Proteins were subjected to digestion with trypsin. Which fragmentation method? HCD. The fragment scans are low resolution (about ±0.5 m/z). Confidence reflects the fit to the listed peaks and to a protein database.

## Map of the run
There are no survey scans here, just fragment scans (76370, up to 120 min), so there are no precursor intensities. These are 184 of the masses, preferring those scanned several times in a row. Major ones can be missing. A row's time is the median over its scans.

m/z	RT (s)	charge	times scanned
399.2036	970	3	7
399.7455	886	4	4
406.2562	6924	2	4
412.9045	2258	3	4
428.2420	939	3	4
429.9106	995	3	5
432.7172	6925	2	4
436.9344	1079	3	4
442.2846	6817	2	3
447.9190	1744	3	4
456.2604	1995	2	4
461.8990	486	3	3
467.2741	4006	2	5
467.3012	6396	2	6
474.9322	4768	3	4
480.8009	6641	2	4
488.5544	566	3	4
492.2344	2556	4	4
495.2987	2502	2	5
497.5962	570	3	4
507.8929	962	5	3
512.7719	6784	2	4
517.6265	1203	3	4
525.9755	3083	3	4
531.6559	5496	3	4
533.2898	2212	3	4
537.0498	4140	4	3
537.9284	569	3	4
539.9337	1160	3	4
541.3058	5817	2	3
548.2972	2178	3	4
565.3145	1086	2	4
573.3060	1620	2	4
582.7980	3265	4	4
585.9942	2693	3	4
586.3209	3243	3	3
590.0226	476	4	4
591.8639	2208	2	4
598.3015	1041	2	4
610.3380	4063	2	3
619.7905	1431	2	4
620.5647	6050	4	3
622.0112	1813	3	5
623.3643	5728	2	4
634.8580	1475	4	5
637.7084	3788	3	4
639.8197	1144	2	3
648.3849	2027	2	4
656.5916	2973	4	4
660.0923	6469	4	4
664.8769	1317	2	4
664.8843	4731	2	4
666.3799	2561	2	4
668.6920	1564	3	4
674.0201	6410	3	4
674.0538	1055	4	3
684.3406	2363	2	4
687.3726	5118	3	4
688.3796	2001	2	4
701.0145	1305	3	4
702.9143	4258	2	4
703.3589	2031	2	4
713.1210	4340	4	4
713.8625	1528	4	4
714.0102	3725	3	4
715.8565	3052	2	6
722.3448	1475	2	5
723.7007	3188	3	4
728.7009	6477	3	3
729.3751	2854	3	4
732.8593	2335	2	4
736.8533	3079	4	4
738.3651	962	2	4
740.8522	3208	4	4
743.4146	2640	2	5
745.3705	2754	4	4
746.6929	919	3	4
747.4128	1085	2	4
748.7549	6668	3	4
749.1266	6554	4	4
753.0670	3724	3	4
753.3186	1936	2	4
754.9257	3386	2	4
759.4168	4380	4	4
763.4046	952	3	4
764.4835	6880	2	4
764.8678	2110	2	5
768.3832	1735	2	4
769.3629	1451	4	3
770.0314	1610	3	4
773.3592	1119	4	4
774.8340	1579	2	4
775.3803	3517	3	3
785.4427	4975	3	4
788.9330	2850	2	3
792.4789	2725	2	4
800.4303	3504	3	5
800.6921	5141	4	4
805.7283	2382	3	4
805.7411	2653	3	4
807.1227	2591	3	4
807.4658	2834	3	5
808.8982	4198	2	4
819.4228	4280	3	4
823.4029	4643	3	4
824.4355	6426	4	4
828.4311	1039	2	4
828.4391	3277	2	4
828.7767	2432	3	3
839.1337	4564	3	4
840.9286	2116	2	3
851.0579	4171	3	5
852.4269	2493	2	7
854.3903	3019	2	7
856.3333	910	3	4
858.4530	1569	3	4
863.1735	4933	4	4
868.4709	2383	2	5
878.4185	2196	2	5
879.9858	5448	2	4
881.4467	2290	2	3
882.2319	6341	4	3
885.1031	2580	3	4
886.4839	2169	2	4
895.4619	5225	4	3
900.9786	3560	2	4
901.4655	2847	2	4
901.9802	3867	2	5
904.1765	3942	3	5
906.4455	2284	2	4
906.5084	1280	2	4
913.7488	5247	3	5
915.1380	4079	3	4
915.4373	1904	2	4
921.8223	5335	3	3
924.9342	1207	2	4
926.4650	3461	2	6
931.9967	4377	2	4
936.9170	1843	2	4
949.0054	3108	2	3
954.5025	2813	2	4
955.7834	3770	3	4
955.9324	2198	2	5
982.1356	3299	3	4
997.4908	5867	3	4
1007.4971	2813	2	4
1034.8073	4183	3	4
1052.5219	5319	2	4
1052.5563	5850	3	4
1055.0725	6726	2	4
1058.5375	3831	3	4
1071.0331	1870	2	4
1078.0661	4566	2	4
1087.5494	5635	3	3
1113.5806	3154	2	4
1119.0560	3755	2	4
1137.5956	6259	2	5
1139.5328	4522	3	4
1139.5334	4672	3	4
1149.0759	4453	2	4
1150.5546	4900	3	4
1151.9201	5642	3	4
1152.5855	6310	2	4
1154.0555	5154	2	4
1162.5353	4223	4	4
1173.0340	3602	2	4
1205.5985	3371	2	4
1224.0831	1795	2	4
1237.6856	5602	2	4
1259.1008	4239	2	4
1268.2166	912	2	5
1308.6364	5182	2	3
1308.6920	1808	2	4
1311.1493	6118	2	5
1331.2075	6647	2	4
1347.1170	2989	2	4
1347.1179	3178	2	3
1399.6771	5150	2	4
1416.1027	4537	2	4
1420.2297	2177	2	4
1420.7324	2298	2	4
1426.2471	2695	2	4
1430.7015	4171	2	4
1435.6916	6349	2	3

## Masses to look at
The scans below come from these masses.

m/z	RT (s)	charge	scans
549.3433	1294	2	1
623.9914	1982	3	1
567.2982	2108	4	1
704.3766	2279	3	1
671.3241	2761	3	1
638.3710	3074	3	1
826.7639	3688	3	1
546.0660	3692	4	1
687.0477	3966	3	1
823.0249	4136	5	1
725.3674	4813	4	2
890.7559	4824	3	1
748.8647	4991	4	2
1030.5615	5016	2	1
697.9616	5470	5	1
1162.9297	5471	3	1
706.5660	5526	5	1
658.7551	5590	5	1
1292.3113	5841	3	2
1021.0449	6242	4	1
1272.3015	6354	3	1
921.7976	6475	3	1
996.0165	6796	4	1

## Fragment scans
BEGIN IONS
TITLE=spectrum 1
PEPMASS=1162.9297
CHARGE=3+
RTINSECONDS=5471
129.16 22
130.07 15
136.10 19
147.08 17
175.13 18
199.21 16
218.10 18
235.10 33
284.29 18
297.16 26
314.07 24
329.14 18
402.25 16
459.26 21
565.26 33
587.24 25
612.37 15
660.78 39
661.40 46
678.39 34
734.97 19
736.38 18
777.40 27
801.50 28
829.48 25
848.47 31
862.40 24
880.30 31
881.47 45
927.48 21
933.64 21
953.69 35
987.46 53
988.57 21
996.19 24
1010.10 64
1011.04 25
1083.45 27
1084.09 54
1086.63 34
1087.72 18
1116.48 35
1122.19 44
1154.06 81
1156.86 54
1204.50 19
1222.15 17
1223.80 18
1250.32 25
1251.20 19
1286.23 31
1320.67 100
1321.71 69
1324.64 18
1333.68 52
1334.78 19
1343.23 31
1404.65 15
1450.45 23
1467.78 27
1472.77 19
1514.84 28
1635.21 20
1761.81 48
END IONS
What each peak is: y1 (147.08), y2 (218.10), y4 (459.26), y8 (801.50), y10 (987.46), y11 (1086.63), y12 (1223.80), y12++ (612.37), y13 (1320.67), y14 (1467.78), y23++ (1222.15), b12++ (736.38), b14++ (829.48), b15++ (880.30), b16++ (953.69), b18++ (1083.45), b21++ (1250.32), b23++ (1343.23), b25++ (1450.45), b29++ (1635.21), y1-H2O (129.16), y3-NH3 (329.14), b11-H2O (1324.64), y6 or b15+++ (587.24), b17++ or b27+++ (1010.10), precursor-H2O+++ (1156.86), imm. Y (136.10), y10 isotope (988.57), y11 isotope (1087.72), y13 isotope (1321.71)
Best hit: KLFDRYYGEVAEEGTFLFPHVADTLGALQAK at M+1 [leaning, 75%]

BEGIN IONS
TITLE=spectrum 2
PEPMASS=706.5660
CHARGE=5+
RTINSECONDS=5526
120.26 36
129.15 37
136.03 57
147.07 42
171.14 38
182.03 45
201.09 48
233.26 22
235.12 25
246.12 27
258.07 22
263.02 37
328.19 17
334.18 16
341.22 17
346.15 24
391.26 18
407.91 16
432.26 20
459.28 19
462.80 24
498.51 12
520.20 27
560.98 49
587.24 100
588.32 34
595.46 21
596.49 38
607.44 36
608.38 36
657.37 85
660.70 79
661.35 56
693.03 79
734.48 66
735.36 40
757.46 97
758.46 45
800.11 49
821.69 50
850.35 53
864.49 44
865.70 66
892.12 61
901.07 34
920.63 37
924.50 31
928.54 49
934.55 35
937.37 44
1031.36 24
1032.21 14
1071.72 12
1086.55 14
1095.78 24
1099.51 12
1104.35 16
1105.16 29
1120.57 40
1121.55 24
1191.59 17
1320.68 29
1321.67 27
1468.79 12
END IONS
What each peak is: y1 (147.07), y3 (346.15), y4 (459.28), y6 (587.24), y13 (1320.68), y14++ (734.48), y16++ (864.49), b3 (432.26), b9++ (608.38), b17++ (1031.36), b18++ (1105.16), y1-H2O (129.15), y3-H2O (328.19), y11 or b8 (1086.55), imm. F (120.26), imm. Y (136.03), y6 isotope (588.32), y13 isotope (1321.67)
Best hit: K(+43.01)LFDRYYGEVAEEGTFLFPHVADTLGALQAK [tentative, 60%]; alternatively (+43.01)-KLFDRYYGEVAEEGTFLFPHVADTLGALQAK [doubtful, 25%]
Same sequence; the site is what is uncertain.

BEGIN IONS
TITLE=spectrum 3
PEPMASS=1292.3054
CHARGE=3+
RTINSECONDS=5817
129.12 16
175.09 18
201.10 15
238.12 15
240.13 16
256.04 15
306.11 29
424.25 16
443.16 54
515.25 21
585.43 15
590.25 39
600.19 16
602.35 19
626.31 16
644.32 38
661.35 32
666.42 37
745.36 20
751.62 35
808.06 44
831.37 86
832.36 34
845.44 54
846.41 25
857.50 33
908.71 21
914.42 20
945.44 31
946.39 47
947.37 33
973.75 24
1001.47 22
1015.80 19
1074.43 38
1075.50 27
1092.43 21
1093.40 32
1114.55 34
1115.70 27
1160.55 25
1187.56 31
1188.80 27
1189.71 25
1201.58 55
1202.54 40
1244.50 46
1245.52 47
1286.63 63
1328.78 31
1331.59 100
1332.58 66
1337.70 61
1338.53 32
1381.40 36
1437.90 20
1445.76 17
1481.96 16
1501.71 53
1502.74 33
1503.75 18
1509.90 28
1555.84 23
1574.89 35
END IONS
What each peak is: y1 (175.09), y2 (306.11), y3 (443.16), y4 (590.25), y5 (661.35), y7 (831.37), y8 (946.39), y9 (1074.43), y10 (1187.56), y11 (1244.50), y12 (1331.59), y12++ (666.42), y14 (1501.71), y14++ (751.62), y15++ (808.06), y19++ (1015.80), y21+++ (745.36), y22++ (1160.55), y26++ (1337.70), y27++ (1381.40), y28++ (1437.90), y30++ (1509.90), b5 (600.19), b7 (857.50), b8 (914.42), b9 (1001.47), b10 (1114.55), b11 (1201.58), b15 (1555.84), b19++ (973.75), a2 (201.10), precursor-H2O+++ (1286.63), y7 isotope (832.36), y8 isotope (947.37), y9 isotope (1075.50), b10 isotope (1115.70), b11 isotope (1202.54), y12 isotope (1332.58), y14 isotope (1502.74)
Best hit: LDLEEKEGSLSPASVSSDTLSDLGISGLQDGLAFHMR [confident, 99%]

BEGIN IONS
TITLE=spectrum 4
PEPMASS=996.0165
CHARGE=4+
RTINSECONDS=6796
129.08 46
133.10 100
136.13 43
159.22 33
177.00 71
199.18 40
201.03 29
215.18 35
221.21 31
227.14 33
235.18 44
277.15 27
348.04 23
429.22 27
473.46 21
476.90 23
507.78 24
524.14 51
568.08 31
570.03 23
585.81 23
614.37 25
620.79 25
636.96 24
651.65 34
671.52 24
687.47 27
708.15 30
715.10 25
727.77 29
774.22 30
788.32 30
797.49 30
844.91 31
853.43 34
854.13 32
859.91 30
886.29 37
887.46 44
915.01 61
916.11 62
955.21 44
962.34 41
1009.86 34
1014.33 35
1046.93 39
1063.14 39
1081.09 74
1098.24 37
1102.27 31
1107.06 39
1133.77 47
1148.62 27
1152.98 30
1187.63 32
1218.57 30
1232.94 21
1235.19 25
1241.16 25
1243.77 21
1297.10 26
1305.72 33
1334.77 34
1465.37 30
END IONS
What each peak is: y7 (788.32), y8 (887.46), y11 (1218.57), y12 (1305.72), y17++ (915.01), y20++ (1081.09), y31+++ (1102.27), b2 (235.18), b3 (348.04), b15++ (797.49), b16++ (854.13), imm. Y (136.13)
Best hit: SFLESLGSDQAKDSQLIGQFGVGFYSAFIVADKVTVR at M+1 [fairly confident, 90%]

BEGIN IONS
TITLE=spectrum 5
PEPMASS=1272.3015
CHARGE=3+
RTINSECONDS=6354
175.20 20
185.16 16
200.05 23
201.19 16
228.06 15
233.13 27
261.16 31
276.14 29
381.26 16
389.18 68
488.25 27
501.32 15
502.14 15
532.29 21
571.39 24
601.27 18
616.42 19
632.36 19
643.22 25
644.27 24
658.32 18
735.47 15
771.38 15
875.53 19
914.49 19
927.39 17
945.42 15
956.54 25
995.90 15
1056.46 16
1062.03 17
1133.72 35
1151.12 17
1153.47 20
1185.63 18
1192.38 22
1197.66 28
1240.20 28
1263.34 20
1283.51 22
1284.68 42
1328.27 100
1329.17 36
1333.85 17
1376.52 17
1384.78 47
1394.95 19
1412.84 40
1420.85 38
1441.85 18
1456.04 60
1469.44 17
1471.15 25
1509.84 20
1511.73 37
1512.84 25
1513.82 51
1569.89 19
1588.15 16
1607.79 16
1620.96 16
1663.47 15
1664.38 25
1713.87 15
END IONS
What each peak is: y2 (276.14), y5 (632.36), y9 (1133.72), y16++ (956.54), y23++ (1284.68), y24++ (1328.27), y25++ (1384.78), y27++ (1456.04), y29++ (1569.89), b2 (261.16), b4 (488.25), b25++ (1283.51), b6-H2O (658.32), b7-H2O (771.38), a2 (233.13), y3 or b3 (389.18)
Best hit: LFQVSTLDAALSGNLSGVEGFTTQEDQEMLSRIEK at M+1 [leaning, 70%]; alternatively LFQVSTLDAALSGNLSGVEGFTTQ(+0.98)EDQEMLSRIEK [doubtful, 10%]; alternatively LFQVSTLDAALSGN(+0.98)LSGVEGFTTQEDQEMLSRIEK [doubtful, 5%]

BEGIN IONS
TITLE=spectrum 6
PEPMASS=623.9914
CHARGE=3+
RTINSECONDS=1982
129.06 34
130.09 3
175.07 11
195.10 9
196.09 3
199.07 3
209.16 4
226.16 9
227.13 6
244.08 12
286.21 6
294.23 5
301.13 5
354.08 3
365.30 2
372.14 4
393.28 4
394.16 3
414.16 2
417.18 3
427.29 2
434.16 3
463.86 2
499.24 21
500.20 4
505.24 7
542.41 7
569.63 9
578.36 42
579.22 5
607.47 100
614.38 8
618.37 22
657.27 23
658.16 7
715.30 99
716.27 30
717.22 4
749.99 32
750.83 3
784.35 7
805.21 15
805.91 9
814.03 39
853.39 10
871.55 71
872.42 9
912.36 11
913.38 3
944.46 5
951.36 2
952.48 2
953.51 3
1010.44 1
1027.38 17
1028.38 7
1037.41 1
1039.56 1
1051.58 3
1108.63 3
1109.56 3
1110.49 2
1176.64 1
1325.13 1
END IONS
What each peak is: y1 (175.07), y3 (434.16), y4 (505.24), y6 (715.30), y8 (944.46), y10++ (607.47), y13++ (749.99), y14++ (814.03), y15++ (871.55), b2 (244.08), b3 (372.14), b6 (657.27), b10++ (578.36), b14++ (784.35), y2-NH3 (286.21), y3-NH3 (417.18), b2-H2O (226.16), b3-H2O (354.08), b10-H2O++ or b10-NH3++ (569.63), y14-H2O++ or y14-NH3++ (805.21), b6 isotope (658.16), y6 isotope (716.27)
Best hit: KDQGIDLRNDPLAMQR [confident, 99%]

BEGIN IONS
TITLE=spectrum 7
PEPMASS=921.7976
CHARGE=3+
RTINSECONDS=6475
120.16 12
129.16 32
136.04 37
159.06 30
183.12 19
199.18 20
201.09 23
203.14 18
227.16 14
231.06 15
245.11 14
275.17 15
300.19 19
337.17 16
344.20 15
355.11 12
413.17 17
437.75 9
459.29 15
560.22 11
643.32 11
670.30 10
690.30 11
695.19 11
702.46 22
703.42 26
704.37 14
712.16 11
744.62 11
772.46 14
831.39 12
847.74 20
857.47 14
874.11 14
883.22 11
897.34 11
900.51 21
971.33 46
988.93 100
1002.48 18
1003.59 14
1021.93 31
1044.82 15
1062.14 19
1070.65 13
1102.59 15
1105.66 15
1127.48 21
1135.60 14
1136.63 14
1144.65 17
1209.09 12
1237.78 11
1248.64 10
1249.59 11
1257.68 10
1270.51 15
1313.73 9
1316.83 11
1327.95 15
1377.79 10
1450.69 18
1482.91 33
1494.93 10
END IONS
What each peak is: y3 (275.17), y5 (459.29), y7 (643.32), y8 (772.46), y9 (900.51), y11 (1070.65), y12 (1127.48), y13 (1313.73), b12++ (690.30), b13 (1450.69), b15++ (847.74), b16++ (897.34), y1-H2O (129.16), y2-NH3 (201.09), y10 or y19++ (971.33), imm. F (120.16), imm. W (159.06)
Best hit: VDM(+15.99)VDVFRNSEAAWGVAQEAIAIGAK [fairly confident, 90%]

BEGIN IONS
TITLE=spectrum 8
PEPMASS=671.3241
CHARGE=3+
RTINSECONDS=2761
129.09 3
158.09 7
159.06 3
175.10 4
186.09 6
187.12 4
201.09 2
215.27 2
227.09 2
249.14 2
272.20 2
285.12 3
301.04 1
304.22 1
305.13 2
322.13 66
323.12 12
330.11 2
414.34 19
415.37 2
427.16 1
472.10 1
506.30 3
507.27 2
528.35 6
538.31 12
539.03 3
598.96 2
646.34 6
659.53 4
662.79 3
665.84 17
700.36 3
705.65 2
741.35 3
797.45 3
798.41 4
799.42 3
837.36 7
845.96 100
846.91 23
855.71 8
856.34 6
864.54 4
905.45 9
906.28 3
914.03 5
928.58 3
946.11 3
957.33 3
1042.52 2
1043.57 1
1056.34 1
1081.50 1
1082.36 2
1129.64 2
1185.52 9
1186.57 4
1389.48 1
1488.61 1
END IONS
What each peak is: y1 (175.10), y2 (322.13), y6++ (414.34), y8++ (528.35), y13+++ (538.31), y14++ (864.54), y15++ (914.03), b2 (186.09), b3 (285.12), b9 (957.33), b11 (1185.52), b15++ (845.96), y14-H2O++ or y14-NH3++ (855.71), b11 isotope (1186.57)
Best hit: NAVDNASREVESRFDFR [confident, 99%]

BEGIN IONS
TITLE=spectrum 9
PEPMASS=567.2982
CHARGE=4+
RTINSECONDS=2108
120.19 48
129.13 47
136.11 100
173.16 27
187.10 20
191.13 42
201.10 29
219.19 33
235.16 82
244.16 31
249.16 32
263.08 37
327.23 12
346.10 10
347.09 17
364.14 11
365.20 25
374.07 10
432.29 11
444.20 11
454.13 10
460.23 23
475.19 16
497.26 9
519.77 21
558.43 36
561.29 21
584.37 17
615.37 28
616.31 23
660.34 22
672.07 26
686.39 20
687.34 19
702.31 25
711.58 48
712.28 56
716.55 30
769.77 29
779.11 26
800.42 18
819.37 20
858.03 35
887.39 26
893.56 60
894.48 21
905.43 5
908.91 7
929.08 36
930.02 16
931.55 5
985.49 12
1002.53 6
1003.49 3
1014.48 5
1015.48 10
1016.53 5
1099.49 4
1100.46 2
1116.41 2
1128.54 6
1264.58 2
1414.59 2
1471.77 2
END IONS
What each peak is: y2 (244.16), y6 (716.55), y8 (887.39), y8++ (444.20), y9 (1015.48), y10 (1128.54), y12++ (672.07), y14++ (800.42), y15++ (858.03), y16++ (893.56), y17++ (929.08), y18++ (1002.53), b2 (263.08), y1-H2O (129.13), y5-NH3 (584.37), a2 (235.16), imm. F (120.19), imm. Y (136.11), y9 isotope (1016.53)
Best hit: VYFAADEQTLLKNGN(+0.98)QTKPK [tentative, 40%]; alternatively VYFAADEQTLLKN(+0.98)GNQTKPK [doubtful, 35%]; alternatively VYFAADEQTLLKNGNQ(+0.98)TKPK [doubtful, 20%]
Same sequence; the site is what is uncertain.

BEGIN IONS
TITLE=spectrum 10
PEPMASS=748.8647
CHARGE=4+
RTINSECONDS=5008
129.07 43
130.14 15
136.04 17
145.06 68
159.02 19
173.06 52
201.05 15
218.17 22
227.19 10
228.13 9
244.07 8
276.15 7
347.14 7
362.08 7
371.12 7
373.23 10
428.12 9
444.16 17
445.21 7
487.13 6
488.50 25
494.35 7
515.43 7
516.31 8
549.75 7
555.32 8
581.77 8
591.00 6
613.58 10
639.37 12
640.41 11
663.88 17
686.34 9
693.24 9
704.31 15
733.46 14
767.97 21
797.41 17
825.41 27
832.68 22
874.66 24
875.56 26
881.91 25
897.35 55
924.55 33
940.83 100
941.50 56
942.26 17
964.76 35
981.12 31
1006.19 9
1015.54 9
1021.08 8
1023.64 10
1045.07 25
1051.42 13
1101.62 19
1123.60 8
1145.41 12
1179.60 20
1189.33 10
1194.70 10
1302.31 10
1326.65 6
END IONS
What each peak is: y2 (218.17), y3 (347.14), y4 (444.16), y11++ (581.77), y12++ (639.37), y13++ (704.31), y14++ (767.97), y15++ (825.41), y17++ (924.55), y18++ (981.12), y19++ (1045.07), y20++ (1101.62), y21++ (1194.70), y24+++ (897.35), y25+++ (940.83), y26+++ (964.76), b2 (173.06), b10 (1145.41), b21++ (1189.33), y1-H2O (129.07), b5-H2O (516.31), b9-NH3 (1015.54), b12-NH3 (1326.65), a2 (145.06), a3 (276.15), imm. W (159.02), y4 isotope (445.21)
Best hit: TAMDDAWLKLVVDQEDADGRFATPEAK [confident, 99%]

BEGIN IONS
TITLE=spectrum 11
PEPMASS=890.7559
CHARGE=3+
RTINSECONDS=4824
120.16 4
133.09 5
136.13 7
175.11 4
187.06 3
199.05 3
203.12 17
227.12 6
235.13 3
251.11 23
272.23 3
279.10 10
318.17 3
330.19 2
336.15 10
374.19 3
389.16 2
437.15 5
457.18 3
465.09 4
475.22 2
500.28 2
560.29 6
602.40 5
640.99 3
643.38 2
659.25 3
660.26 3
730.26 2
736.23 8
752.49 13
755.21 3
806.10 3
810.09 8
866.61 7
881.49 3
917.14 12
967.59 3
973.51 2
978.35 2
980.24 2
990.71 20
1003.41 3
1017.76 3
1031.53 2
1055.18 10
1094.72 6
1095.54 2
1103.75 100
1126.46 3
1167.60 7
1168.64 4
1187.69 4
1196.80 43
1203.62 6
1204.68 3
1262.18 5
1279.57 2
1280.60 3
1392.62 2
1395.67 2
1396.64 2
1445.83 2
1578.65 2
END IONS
What each peak is: y1 (175.11), y9 (1203.62), y9++ (602.40), y12++ (752.49), y13++ (810.09), y14++ (866.61), y15++ (917.14), y16++ (990.71), y17++ (1055.18), y18++ (1103.75), y18+++ (736.23), y20++ (1196.80), y21++ (1262.18), b2 (279.10), b3 (336.15), b4 (465.09), b10 (1167.60), y20-H2O++ (1187.69), b3-H2O (318.17), b14-NH3 (1578.65), a2 (251.11), a4 (437.15), imm. Y (136.13), b10 isotope (1168.64), y9 isotope (1204.68)
Best hit: FMGEPEFTIDNADQYPEILRER [confident, 99%]

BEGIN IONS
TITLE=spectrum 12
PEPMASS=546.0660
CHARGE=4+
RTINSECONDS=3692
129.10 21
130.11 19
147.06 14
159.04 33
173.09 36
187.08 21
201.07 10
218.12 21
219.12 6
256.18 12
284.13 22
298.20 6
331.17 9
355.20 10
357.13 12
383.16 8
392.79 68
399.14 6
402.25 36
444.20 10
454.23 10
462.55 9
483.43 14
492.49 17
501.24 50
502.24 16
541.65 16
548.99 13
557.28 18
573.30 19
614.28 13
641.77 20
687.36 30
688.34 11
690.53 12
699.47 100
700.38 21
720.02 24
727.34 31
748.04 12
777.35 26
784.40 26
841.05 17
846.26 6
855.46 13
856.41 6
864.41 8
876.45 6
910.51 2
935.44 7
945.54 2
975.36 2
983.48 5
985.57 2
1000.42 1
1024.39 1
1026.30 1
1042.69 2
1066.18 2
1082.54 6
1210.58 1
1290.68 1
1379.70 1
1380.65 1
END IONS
What each peak is: y1 (147.06), y2 (218.12), y3 (331.17), y4 (402.25), y5 (501.24), y6 (687.36), y7 (784.40), y7++ (392.79), b3 (357.13), b4 (444.20), b5 (557.28), b6 (614.28), b7 (727.34), b8 (855.46), b9 (983.48), b9++ (492.49), b10++ (548.99), b12++ (641.77), b13++ (699.47), b14++ (748.04), b15++ (841.05), y2-NH3 (201.07), b13-H2O++ (690.53), precursor-H2O++++ (541.65), imm. W (159.04), y5 isotope (502.24), y6 isotope (688.34), b8 isotope (856.41)
Best hit: TRVSLGLKQLGEDPWVAIAK [confident, 99%]

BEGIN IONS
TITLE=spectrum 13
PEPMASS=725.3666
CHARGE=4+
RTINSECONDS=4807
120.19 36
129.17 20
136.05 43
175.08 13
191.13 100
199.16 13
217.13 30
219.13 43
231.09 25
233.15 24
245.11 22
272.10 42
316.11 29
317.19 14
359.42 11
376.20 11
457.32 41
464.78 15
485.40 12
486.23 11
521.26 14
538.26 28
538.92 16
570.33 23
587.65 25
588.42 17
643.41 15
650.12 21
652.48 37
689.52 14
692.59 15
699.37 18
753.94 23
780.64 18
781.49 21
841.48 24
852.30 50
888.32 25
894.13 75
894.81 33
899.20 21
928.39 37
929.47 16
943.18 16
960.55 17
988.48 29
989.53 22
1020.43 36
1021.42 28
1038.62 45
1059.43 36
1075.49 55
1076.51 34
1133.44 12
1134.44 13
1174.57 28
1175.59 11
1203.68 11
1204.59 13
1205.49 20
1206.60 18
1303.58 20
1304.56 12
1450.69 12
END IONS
What each peak is: y1 (175.08), y2 (272.10), y4 (457.32), y5 (570.33), y6 (699.37), y8 (928.39), y8++ (464.78), y9 (1075.49), y9++ (538.26), y10 (1174.57), y11 (1303.58), y12 (1450.69), y22+++ (841.48), y24+++ (894.13), y25+++ (943.18), b2 (219.13), b10 (988.48), b11 (1059.43), a2 (191.13), imm. F (120.19), y8 isotope (929.47), b10 isotope (989.53), y9 isotope (1076.51), y10 isotope (1175.59), y11 isotope (1304.56)
Best hit: AFGTGIRN(+0.98)GLAFNQFEVFNDELGKPR [fairly confident, 90%]

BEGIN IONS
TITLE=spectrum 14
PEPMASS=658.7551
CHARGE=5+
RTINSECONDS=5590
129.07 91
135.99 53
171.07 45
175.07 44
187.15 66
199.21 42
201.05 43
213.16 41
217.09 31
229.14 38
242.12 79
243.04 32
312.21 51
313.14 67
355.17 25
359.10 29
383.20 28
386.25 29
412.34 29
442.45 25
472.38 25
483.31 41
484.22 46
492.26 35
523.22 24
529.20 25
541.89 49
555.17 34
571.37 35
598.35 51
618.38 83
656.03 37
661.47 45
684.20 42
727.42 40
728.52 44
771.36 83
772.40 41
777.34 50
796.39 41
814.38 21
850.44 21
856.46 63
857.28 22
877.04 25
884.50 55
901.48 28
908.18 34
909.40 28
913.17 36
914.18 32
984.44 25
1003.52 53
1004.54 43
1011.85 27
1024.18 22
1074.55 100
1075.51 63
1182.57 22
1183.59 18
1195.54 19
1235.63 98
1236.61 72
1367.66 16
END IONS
What each peak is: y3 (355.17), y4 (483.31), y7 (796.39), y11 (1235.63), y16++ (877.04), y26++ (1367.66), b5 (484.22), b6 (555.17), b8 (771.36), b8++ (386.25), b9 (884.50), b10++ (492.26), b11++ (541.89), b12 (1195.54), b12++ (598.35), b30+++ (1024.18), y1-H2O (129.07), b8 isotope (772.40), y11 isotope (1236.61)
Best hit: ARGAQATDIVVLVVAADDGVMPQTIEAIQHAK at M+2 [confident, 98%]

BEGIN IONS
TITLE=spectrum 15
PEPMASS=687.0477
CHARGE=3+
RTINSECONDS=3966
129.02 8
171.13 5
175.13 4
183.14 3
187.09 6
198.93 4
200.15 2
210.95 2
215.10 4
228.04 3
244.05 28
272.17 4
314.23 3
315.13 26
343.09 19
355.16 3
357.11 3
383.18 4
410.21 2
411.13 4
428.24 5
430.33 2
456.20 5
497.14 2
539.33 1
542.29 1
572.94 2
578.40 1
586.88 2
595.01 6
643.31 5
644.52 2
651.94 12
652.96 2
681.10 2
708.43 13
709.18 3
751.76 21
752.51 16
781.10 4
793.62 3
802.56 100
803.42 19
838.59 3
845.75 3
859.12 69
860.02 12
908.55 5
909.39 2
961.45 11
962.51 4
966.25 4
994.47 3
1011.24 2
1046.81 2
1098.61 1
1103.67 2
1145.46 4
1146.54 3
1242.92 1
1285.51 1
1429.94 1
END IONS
What each peak is: no ion series assigned
Best hit: not identified

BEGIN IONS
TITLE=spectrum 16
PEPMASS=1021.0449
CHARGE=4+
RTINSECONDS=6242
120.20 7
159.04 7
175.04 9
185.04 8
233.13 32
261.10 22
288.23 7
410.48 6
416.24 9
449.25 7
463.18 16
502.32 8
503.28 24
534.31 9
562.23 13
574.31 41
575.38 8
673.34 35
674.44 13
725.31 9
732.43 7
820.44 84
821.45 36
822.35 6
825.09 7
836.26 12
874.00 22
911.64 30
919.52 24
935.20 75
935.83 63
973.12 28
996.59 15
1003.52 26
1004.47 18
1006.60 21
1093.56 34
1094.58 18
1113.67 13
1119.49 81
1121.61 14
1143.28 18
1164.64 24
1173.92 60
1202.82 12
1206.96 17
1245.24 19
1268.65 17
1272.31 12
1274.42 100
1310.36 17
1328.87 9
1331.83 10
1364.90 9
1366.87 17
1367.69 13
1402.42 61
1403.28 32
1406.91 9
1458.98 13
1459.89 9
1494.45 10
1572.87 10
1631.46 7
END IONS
What each peak is: y1 (175.04), y2 (288.23), y3 (416.24), y4 (503.28), y5 (574.31), y6 (673.34), y7 (820.44), y8 (919.52), y9 (1006.60), y10 (1093.56), y11 (1164.64), y31+++ (1119.49), y32+++ (1173.92), y33+++ (1206.96), y35+++ (1274.42), b2 (261.10), b4 (463.18), b5 (562.23), b6 (725.31), b7 (822.35), b13++ (732.43), b22+++ (836.26), b23++ (1310.36), b23+++ (874.00), b24++ (1366.87), b24+++ (911.64), b25++ (1402.42), b25+++ (935.20), b26++ (1458.98), b26+++ (973.12), b27++ (1494.45), b27+++ (996.59), a2 (233.13), a5 (534.31), y5 isotope (575.38), y6 isotope (674.44), y7 isotope (821.45), y10 isotope (1094.58)
Best hit: FLSDVYPDGFKGHTLTLSERNQLLAIASSVFVASQLR at M+1 [leaning, 80%]; alternatively FLSDVYPDGFKGHTLTLSERN(+0.98)QLLAIASSVFVASQLR [doubtful, 5%]

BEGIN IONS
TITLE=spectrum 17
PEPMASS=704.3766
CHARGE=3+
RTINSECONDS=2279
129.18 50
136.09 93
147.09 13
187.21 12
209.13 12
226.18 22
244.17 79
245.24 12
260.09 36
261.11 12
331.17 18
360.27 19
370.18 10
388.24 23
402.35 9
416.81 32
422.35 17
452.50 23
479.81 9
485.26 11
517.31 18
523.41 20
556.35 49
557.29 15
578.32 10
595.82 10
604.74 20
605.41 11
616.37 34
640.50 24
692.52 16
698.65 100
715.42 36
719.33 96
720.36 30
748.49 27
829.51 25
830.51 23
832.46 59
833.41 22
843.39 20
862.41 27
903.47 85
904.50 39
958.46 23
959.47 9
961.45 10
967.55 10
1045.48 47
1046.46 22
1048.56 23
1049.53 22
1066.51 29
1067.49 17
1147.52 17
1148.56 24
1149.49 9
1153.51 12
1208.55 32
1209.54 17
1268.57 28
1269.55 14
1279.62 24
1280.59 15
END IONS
What each peak is: y1 (147.09), y2 (244.17), y3 (331.17), y4 (388.24), y5 (517.31), y6 (616.37), y7 (715.42), y8 (843.39), y8++ (422.35), y9 (958.46), y9++ (479.81), y10 (1045.48), y10++ (523.41), y11 (1208.55), y11++ (604.74), y12 (1279.62), y12++ (640.50), b4 (485.26), b5 (556.35), b6 (719.33), b6++ (360.27), b7 (832.46), b7++ (416.81), b8 (903.47), b8++ (452.50), b9 (1066.51), b10 (1153.51), b11 (1268.57), b13++ (748.49), b15++ (862.41), y2-H2O (226.18), y4-H2O (370.18), y11-H2O++ (595.82), b9-H2O (1048.56), a1 (129.18), imm. Y (136.09), b5 isotope (557.29), b6 isotope (720.36), b7 isotope (833.41), b8 isotope (904.50), y9 isotope (959.47), y10 isotope (1046.46), b9 isotope (1067.49), y11 isotope (1209.54), b11 isotope (1269.55), y12 isotope (1280.59)
Best hit: RNTLAYLAYSDKVVEGSPK [confident, 99%]

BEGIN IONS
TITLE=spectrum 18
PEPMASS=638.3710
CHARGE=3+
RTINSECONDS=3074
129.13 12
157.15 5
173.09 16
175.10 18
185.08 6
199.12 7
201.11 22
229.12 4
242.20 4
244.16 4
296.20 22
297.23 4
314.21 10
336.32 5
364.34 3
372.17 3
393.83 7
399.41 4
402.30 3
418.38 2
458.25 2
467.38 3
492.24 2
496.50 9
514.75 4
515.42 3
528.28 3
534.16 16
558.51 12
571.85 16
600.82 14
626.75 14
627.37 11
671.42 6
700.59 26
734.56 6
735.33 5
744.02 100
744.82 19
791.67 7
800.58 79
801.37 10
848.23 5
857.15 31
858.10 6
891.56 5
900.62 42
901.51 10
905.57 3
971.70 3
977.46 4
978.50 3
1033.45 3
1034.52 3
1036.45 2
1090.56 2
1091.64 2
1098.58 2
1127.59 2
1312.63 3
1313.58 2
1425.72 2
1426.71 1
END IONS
What each peak is: y1 (175.10), y3 (402.30), y4 (515.42), y5 (671.42), y5++ (336.32), y6++ (393.83), y7++ (458.25), y8++ (514.75), y9++ (558.51), y10++ (626.75), y10+++ (418.38), y11++ (700.59), y12++ (744.02), y13++ (800.58), y13+++ (534.16), y14++ (857.15), y14+++ (571.85), y15++ (900.62), y15+++ (600.82), b2 (201.11), b3 (314.21), b10 (1127.59), y1-H2O (157.15), y15-H2O++ (891.56), b3-H2O (296.20), a2 (173.09), y12+++ or b5-H2O (496.50)
Best hit: LSIISFHSLEDRIVKR [confident, 99%]

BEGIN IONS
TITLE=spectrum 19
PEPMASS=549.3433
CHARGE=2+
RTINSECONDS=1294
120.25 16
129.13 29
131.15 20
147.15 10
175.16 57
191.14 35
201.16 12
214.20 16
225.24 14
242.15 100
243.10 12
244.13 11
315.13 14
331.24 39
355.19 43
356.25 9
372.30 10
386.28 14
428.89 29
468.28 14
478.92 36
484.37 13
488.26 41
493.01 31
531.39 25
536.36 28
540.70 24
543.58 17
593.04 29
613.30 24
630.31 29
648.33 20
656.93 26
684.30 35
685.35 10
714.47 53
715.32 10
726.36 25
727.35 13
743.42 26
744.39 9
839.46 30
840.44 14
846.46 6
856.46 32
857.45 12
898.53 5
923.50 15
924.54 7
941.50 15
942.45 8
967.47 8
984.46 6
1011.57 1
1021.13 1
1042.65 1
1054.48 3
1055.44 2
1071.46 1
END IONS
What each peak is: y1 (175.16), y2 (331.24), y4 (531.39), y5 (630.31), y6 (743.42), y6++ (372.30), y7 (856.46), y7++ (428.89), y8 (984.46), y8++ (493.01), b2 (242.15), b3 (355.19), b4 (468.28), b8 (923.50), y5-NH3 (613.30), y6-NH3 (726.36), y7-NH3 (839.46), y8-NH3 (967.47), b2-NH3 (225.24), a2 (214.20), b3 isotope (356.25), y6-NH3 isotope (727.35), y6 isotope (744.39), y7-NH3 isotope (840.44), y7 isotope (857.45), b8 isotope (924.54)
Best hit: LQIIVAERR [confident, 99%]

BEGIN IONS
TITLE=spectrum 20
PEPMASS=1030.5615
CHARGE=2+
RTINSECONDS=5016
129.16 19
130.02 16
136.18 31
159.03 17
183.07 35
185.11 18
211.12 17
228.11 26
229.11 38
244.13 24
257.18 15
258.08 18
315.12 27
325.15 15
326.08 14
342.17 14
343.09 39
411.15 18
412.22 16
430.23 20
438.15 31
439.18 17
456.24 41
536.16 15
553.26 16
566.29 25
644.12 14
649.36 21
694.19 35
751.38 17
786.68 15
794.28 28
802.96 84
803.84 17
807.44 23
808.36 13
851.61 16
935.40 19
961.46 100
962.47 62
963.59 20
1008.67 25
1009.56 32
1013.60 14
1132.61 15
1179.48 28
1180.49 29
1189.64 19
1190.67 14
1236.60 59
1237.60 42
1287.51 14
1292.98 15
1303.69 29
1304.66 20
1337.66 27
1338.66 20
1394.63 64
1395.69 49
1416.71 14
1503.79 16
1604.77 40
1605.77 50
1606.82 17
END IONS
What each peak is: y4 (430.23), y7 (751.38), y9 (961.46), y10 (1132.61), y11 (1189.64), y12 (1303.69), y13 (1416.71), y14 (1503.79), y15 (1604.77), y15++ (802.96), b3 (244.13), b4 (343.09), b5 (456.24), b7 (644.12), b17++ (851.61), y3-NH3 (342.17), b4-H2O (325.15), b5-H2O (438.15), b12-NH3 (1179.48), a4 (315.12), y9 isotope (962.47), y11 isotope (1190.67), y12 isotope (1304.66), y15 isotope (1605.77)
Best hit: AGDVITSLNGK(+43.01)PISSFAALR [fairly confident, 90%]

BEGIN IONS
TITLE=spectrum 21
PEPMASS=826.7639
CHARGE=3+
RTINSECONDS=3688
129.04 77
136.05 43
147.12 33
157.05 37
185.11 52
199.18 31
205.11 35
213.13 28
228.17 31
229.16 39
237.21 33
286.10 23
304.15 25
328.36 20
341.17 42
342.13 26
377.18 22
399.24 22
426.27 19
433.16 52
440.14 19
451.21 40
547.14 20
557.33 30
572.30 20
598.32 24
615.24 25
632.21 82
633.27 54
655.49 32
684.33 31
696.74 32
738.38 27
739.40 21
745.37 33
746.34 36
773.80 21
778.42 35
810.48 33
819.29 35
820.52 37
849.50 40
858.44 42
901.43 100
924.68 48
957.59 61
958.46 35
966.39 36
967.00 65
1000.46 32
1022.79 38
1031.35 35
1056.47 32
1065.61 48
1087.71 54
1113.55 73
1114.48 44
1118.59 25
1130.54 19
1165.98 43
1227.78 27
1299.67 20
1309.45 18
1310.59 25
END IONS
What each peak is: y1 (147.12), y8 (901.43), y10 (1113.55), y10++ (557.33), y12 (1299.67), y14++ (778.42), y16++ (849.50), y18++ (966.39), y20++ (1087.71), b2 (205.11), b3 (304.15), b4 (433.16), b8++ (426.27), y1-H2O (129.04), b3-H2O (286.10), b22++ or y22++ (1165.98), precursor-H2O+++ (820.52), imm. Y (136.05), y10 isotope (1114.48)
Best hit: FGVEIYAAAKQGEPDPELNTSLK at M+1 [fairly confident, 90%]

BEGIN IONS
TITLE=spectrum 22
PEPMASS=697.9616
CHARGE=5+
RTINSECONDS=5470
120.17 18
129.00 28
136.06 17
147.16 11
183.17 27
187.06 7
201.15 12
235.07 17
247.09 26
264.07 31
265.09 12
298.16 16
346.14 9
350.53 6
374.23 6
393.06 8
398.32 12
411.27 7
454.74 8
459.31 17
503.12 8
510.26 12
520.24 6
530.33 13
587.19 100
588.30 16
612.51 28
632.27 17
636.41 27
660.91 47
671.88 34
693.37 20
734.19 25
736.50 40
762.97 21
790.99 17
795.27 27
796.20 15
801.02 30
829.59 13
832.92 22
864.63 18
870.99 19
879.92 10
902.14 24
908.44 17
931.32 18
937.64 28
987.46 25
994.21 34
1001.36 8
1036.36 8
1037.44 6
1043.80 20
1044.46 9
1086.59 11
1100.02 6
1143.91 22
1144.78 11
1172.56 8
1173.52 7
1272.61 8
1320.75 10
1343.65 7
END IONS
What each peak is: y1 (147.16), y3 (346.14), y4 (459.31), y5 (530.33), y6 (587.19), y7++ (350.53), y10 (987.46), y11 (1086.59), y12++ (612.51), y13 (1320.75), y13++ (660.91), y15++ (790.99), y16++ (864.63), b9 (1172.56), b10++ (636.41), b11++ (671.88), b12++ (736.50), b14++ (829.59), b15++ (879.92), y1-H2O (129.00), b15-H2O++ (870.99), a5 (632.27), b13++ or b20+++ (801.02), imm. F (120.17), imm. Y (136.06), y6 isotope (588.30), b9 isotope (1173.52)
Best hit: KLFDRYYGEVAEEGTFLFPHVADTLGALQAK [confident, 99%]

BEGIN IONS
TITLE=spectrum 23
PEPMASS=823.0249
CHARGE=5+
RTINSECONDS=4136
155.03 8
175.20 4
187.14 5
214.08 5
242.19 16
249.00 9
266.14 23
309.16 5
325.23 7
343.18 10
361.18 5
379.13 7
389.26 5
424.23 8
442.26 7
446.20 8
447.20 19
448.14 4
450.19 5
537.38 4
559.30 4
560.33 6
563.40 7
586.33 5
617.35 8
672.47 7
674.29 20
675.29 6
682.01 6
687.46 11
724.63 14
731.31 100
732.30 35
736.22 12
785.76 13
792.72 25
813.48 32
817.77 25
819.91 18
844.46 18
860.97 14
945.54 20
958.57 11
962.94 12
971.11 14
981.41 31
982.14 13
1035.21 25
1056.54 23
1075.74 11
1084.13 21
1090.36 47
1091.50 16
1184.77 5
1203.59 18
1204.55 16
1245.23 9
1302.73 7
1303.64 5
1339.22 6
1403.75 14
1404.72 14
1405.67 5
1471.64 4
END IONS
What each peak is: y1 (175.20), y4 (447.20), y5 (560.33), y6 (617.35), y6++ (309.16), y7 (674.29), y8 (731.31), y9 (844.46), y10 (945.54), y11++ (537.38), y19++ (971.11), y20++ (1035.21), y21+++ (736.22), y34+++ (1245.23), b2 (266.14), b3 (379.13), b4 (450.19), b5 (563.40), b18+++ (724.63), b20+++ (785.76), b25+++ (981.41), b28+++ (1090.36), b2-NH3 (249.00), y11-NH3 or b27+++ (1056.54), y4 isotope (448.14), y8 isotope (732.30)
Best hit: HQLALTGDEDRLQLEWHQALLRGEMPQTIGGGIGQSR [confident, 99%]

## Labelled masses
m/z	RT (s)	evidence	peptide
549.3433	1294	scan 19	LQIIVAERR
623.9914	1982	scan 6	KDQGIDLRNDPLAMQR
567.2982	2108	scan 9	VYFAADEQTLLKNGN(+0.98)QTKPK (site uncertain)
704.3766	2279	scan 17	RNTLAYLAYSDKVVEGSPK
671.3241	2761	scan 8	NAVDNASREVESRFDFR
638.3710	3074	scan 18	LSIISFHSLEDRIVKR
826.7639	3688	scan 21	FGVEIYAAAKQGEPDPELNTSLK at M+1
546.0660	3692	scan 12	TRVSLGLKQLGEDPWVAIAK
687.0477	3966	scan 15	unknown
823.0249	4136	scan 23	HQLALTGDEDRLQLEWHQALLRGEMPQTIGGGIGQSR
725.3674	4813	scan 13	AFGTGIRN(+0.98)GLAFNQFEVFNDELGKPR
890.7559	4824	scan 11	FMGEPEFTIDNADQYPEILRER
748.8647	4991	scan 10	TAMDDAWLKLVVDQEDADGRFATPEAK
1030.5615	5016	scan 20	AGDVITSLNGK(+43.01)PISSFAALR
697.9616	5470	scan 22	KLFDRYYGEVAEEGTFLFPHVADTLGALQAK
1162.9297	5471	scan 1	KLFDRYYGEVAEEGTFLFPHVADTLGALQAK at M+1 (uncertain)
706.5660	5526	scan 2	K(+43.01)LFDRYYGEVAEEGTFLFPHVADTLGALQAK (site uncertain)
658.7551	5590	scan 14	ARGAQATDIVVLVVAADDGVMPQTIEAIQHAK at M+2
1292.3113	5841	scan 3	LDLEEKEGSLSPASVSSDTLSDLGISGLQDGLAFHMR
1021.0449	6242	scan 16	FLSDVYPDGFKGHTLTLSERNQLLAIASSVFVASQLR at M+1 (modification uncertain)
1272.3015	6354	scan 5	LFQVSTLDAALSGNLSGVEGFTTQEDQEMLSRIEK at M+1 (modification uncertain)
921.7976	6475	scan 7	VDM(+15.99)VDVFRNSEAAWGVAQEAIAIGAK
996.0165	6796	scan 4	SFLESLGSDQAKDSQLIGQFGVGFYSAFIVADKVTVR at M+1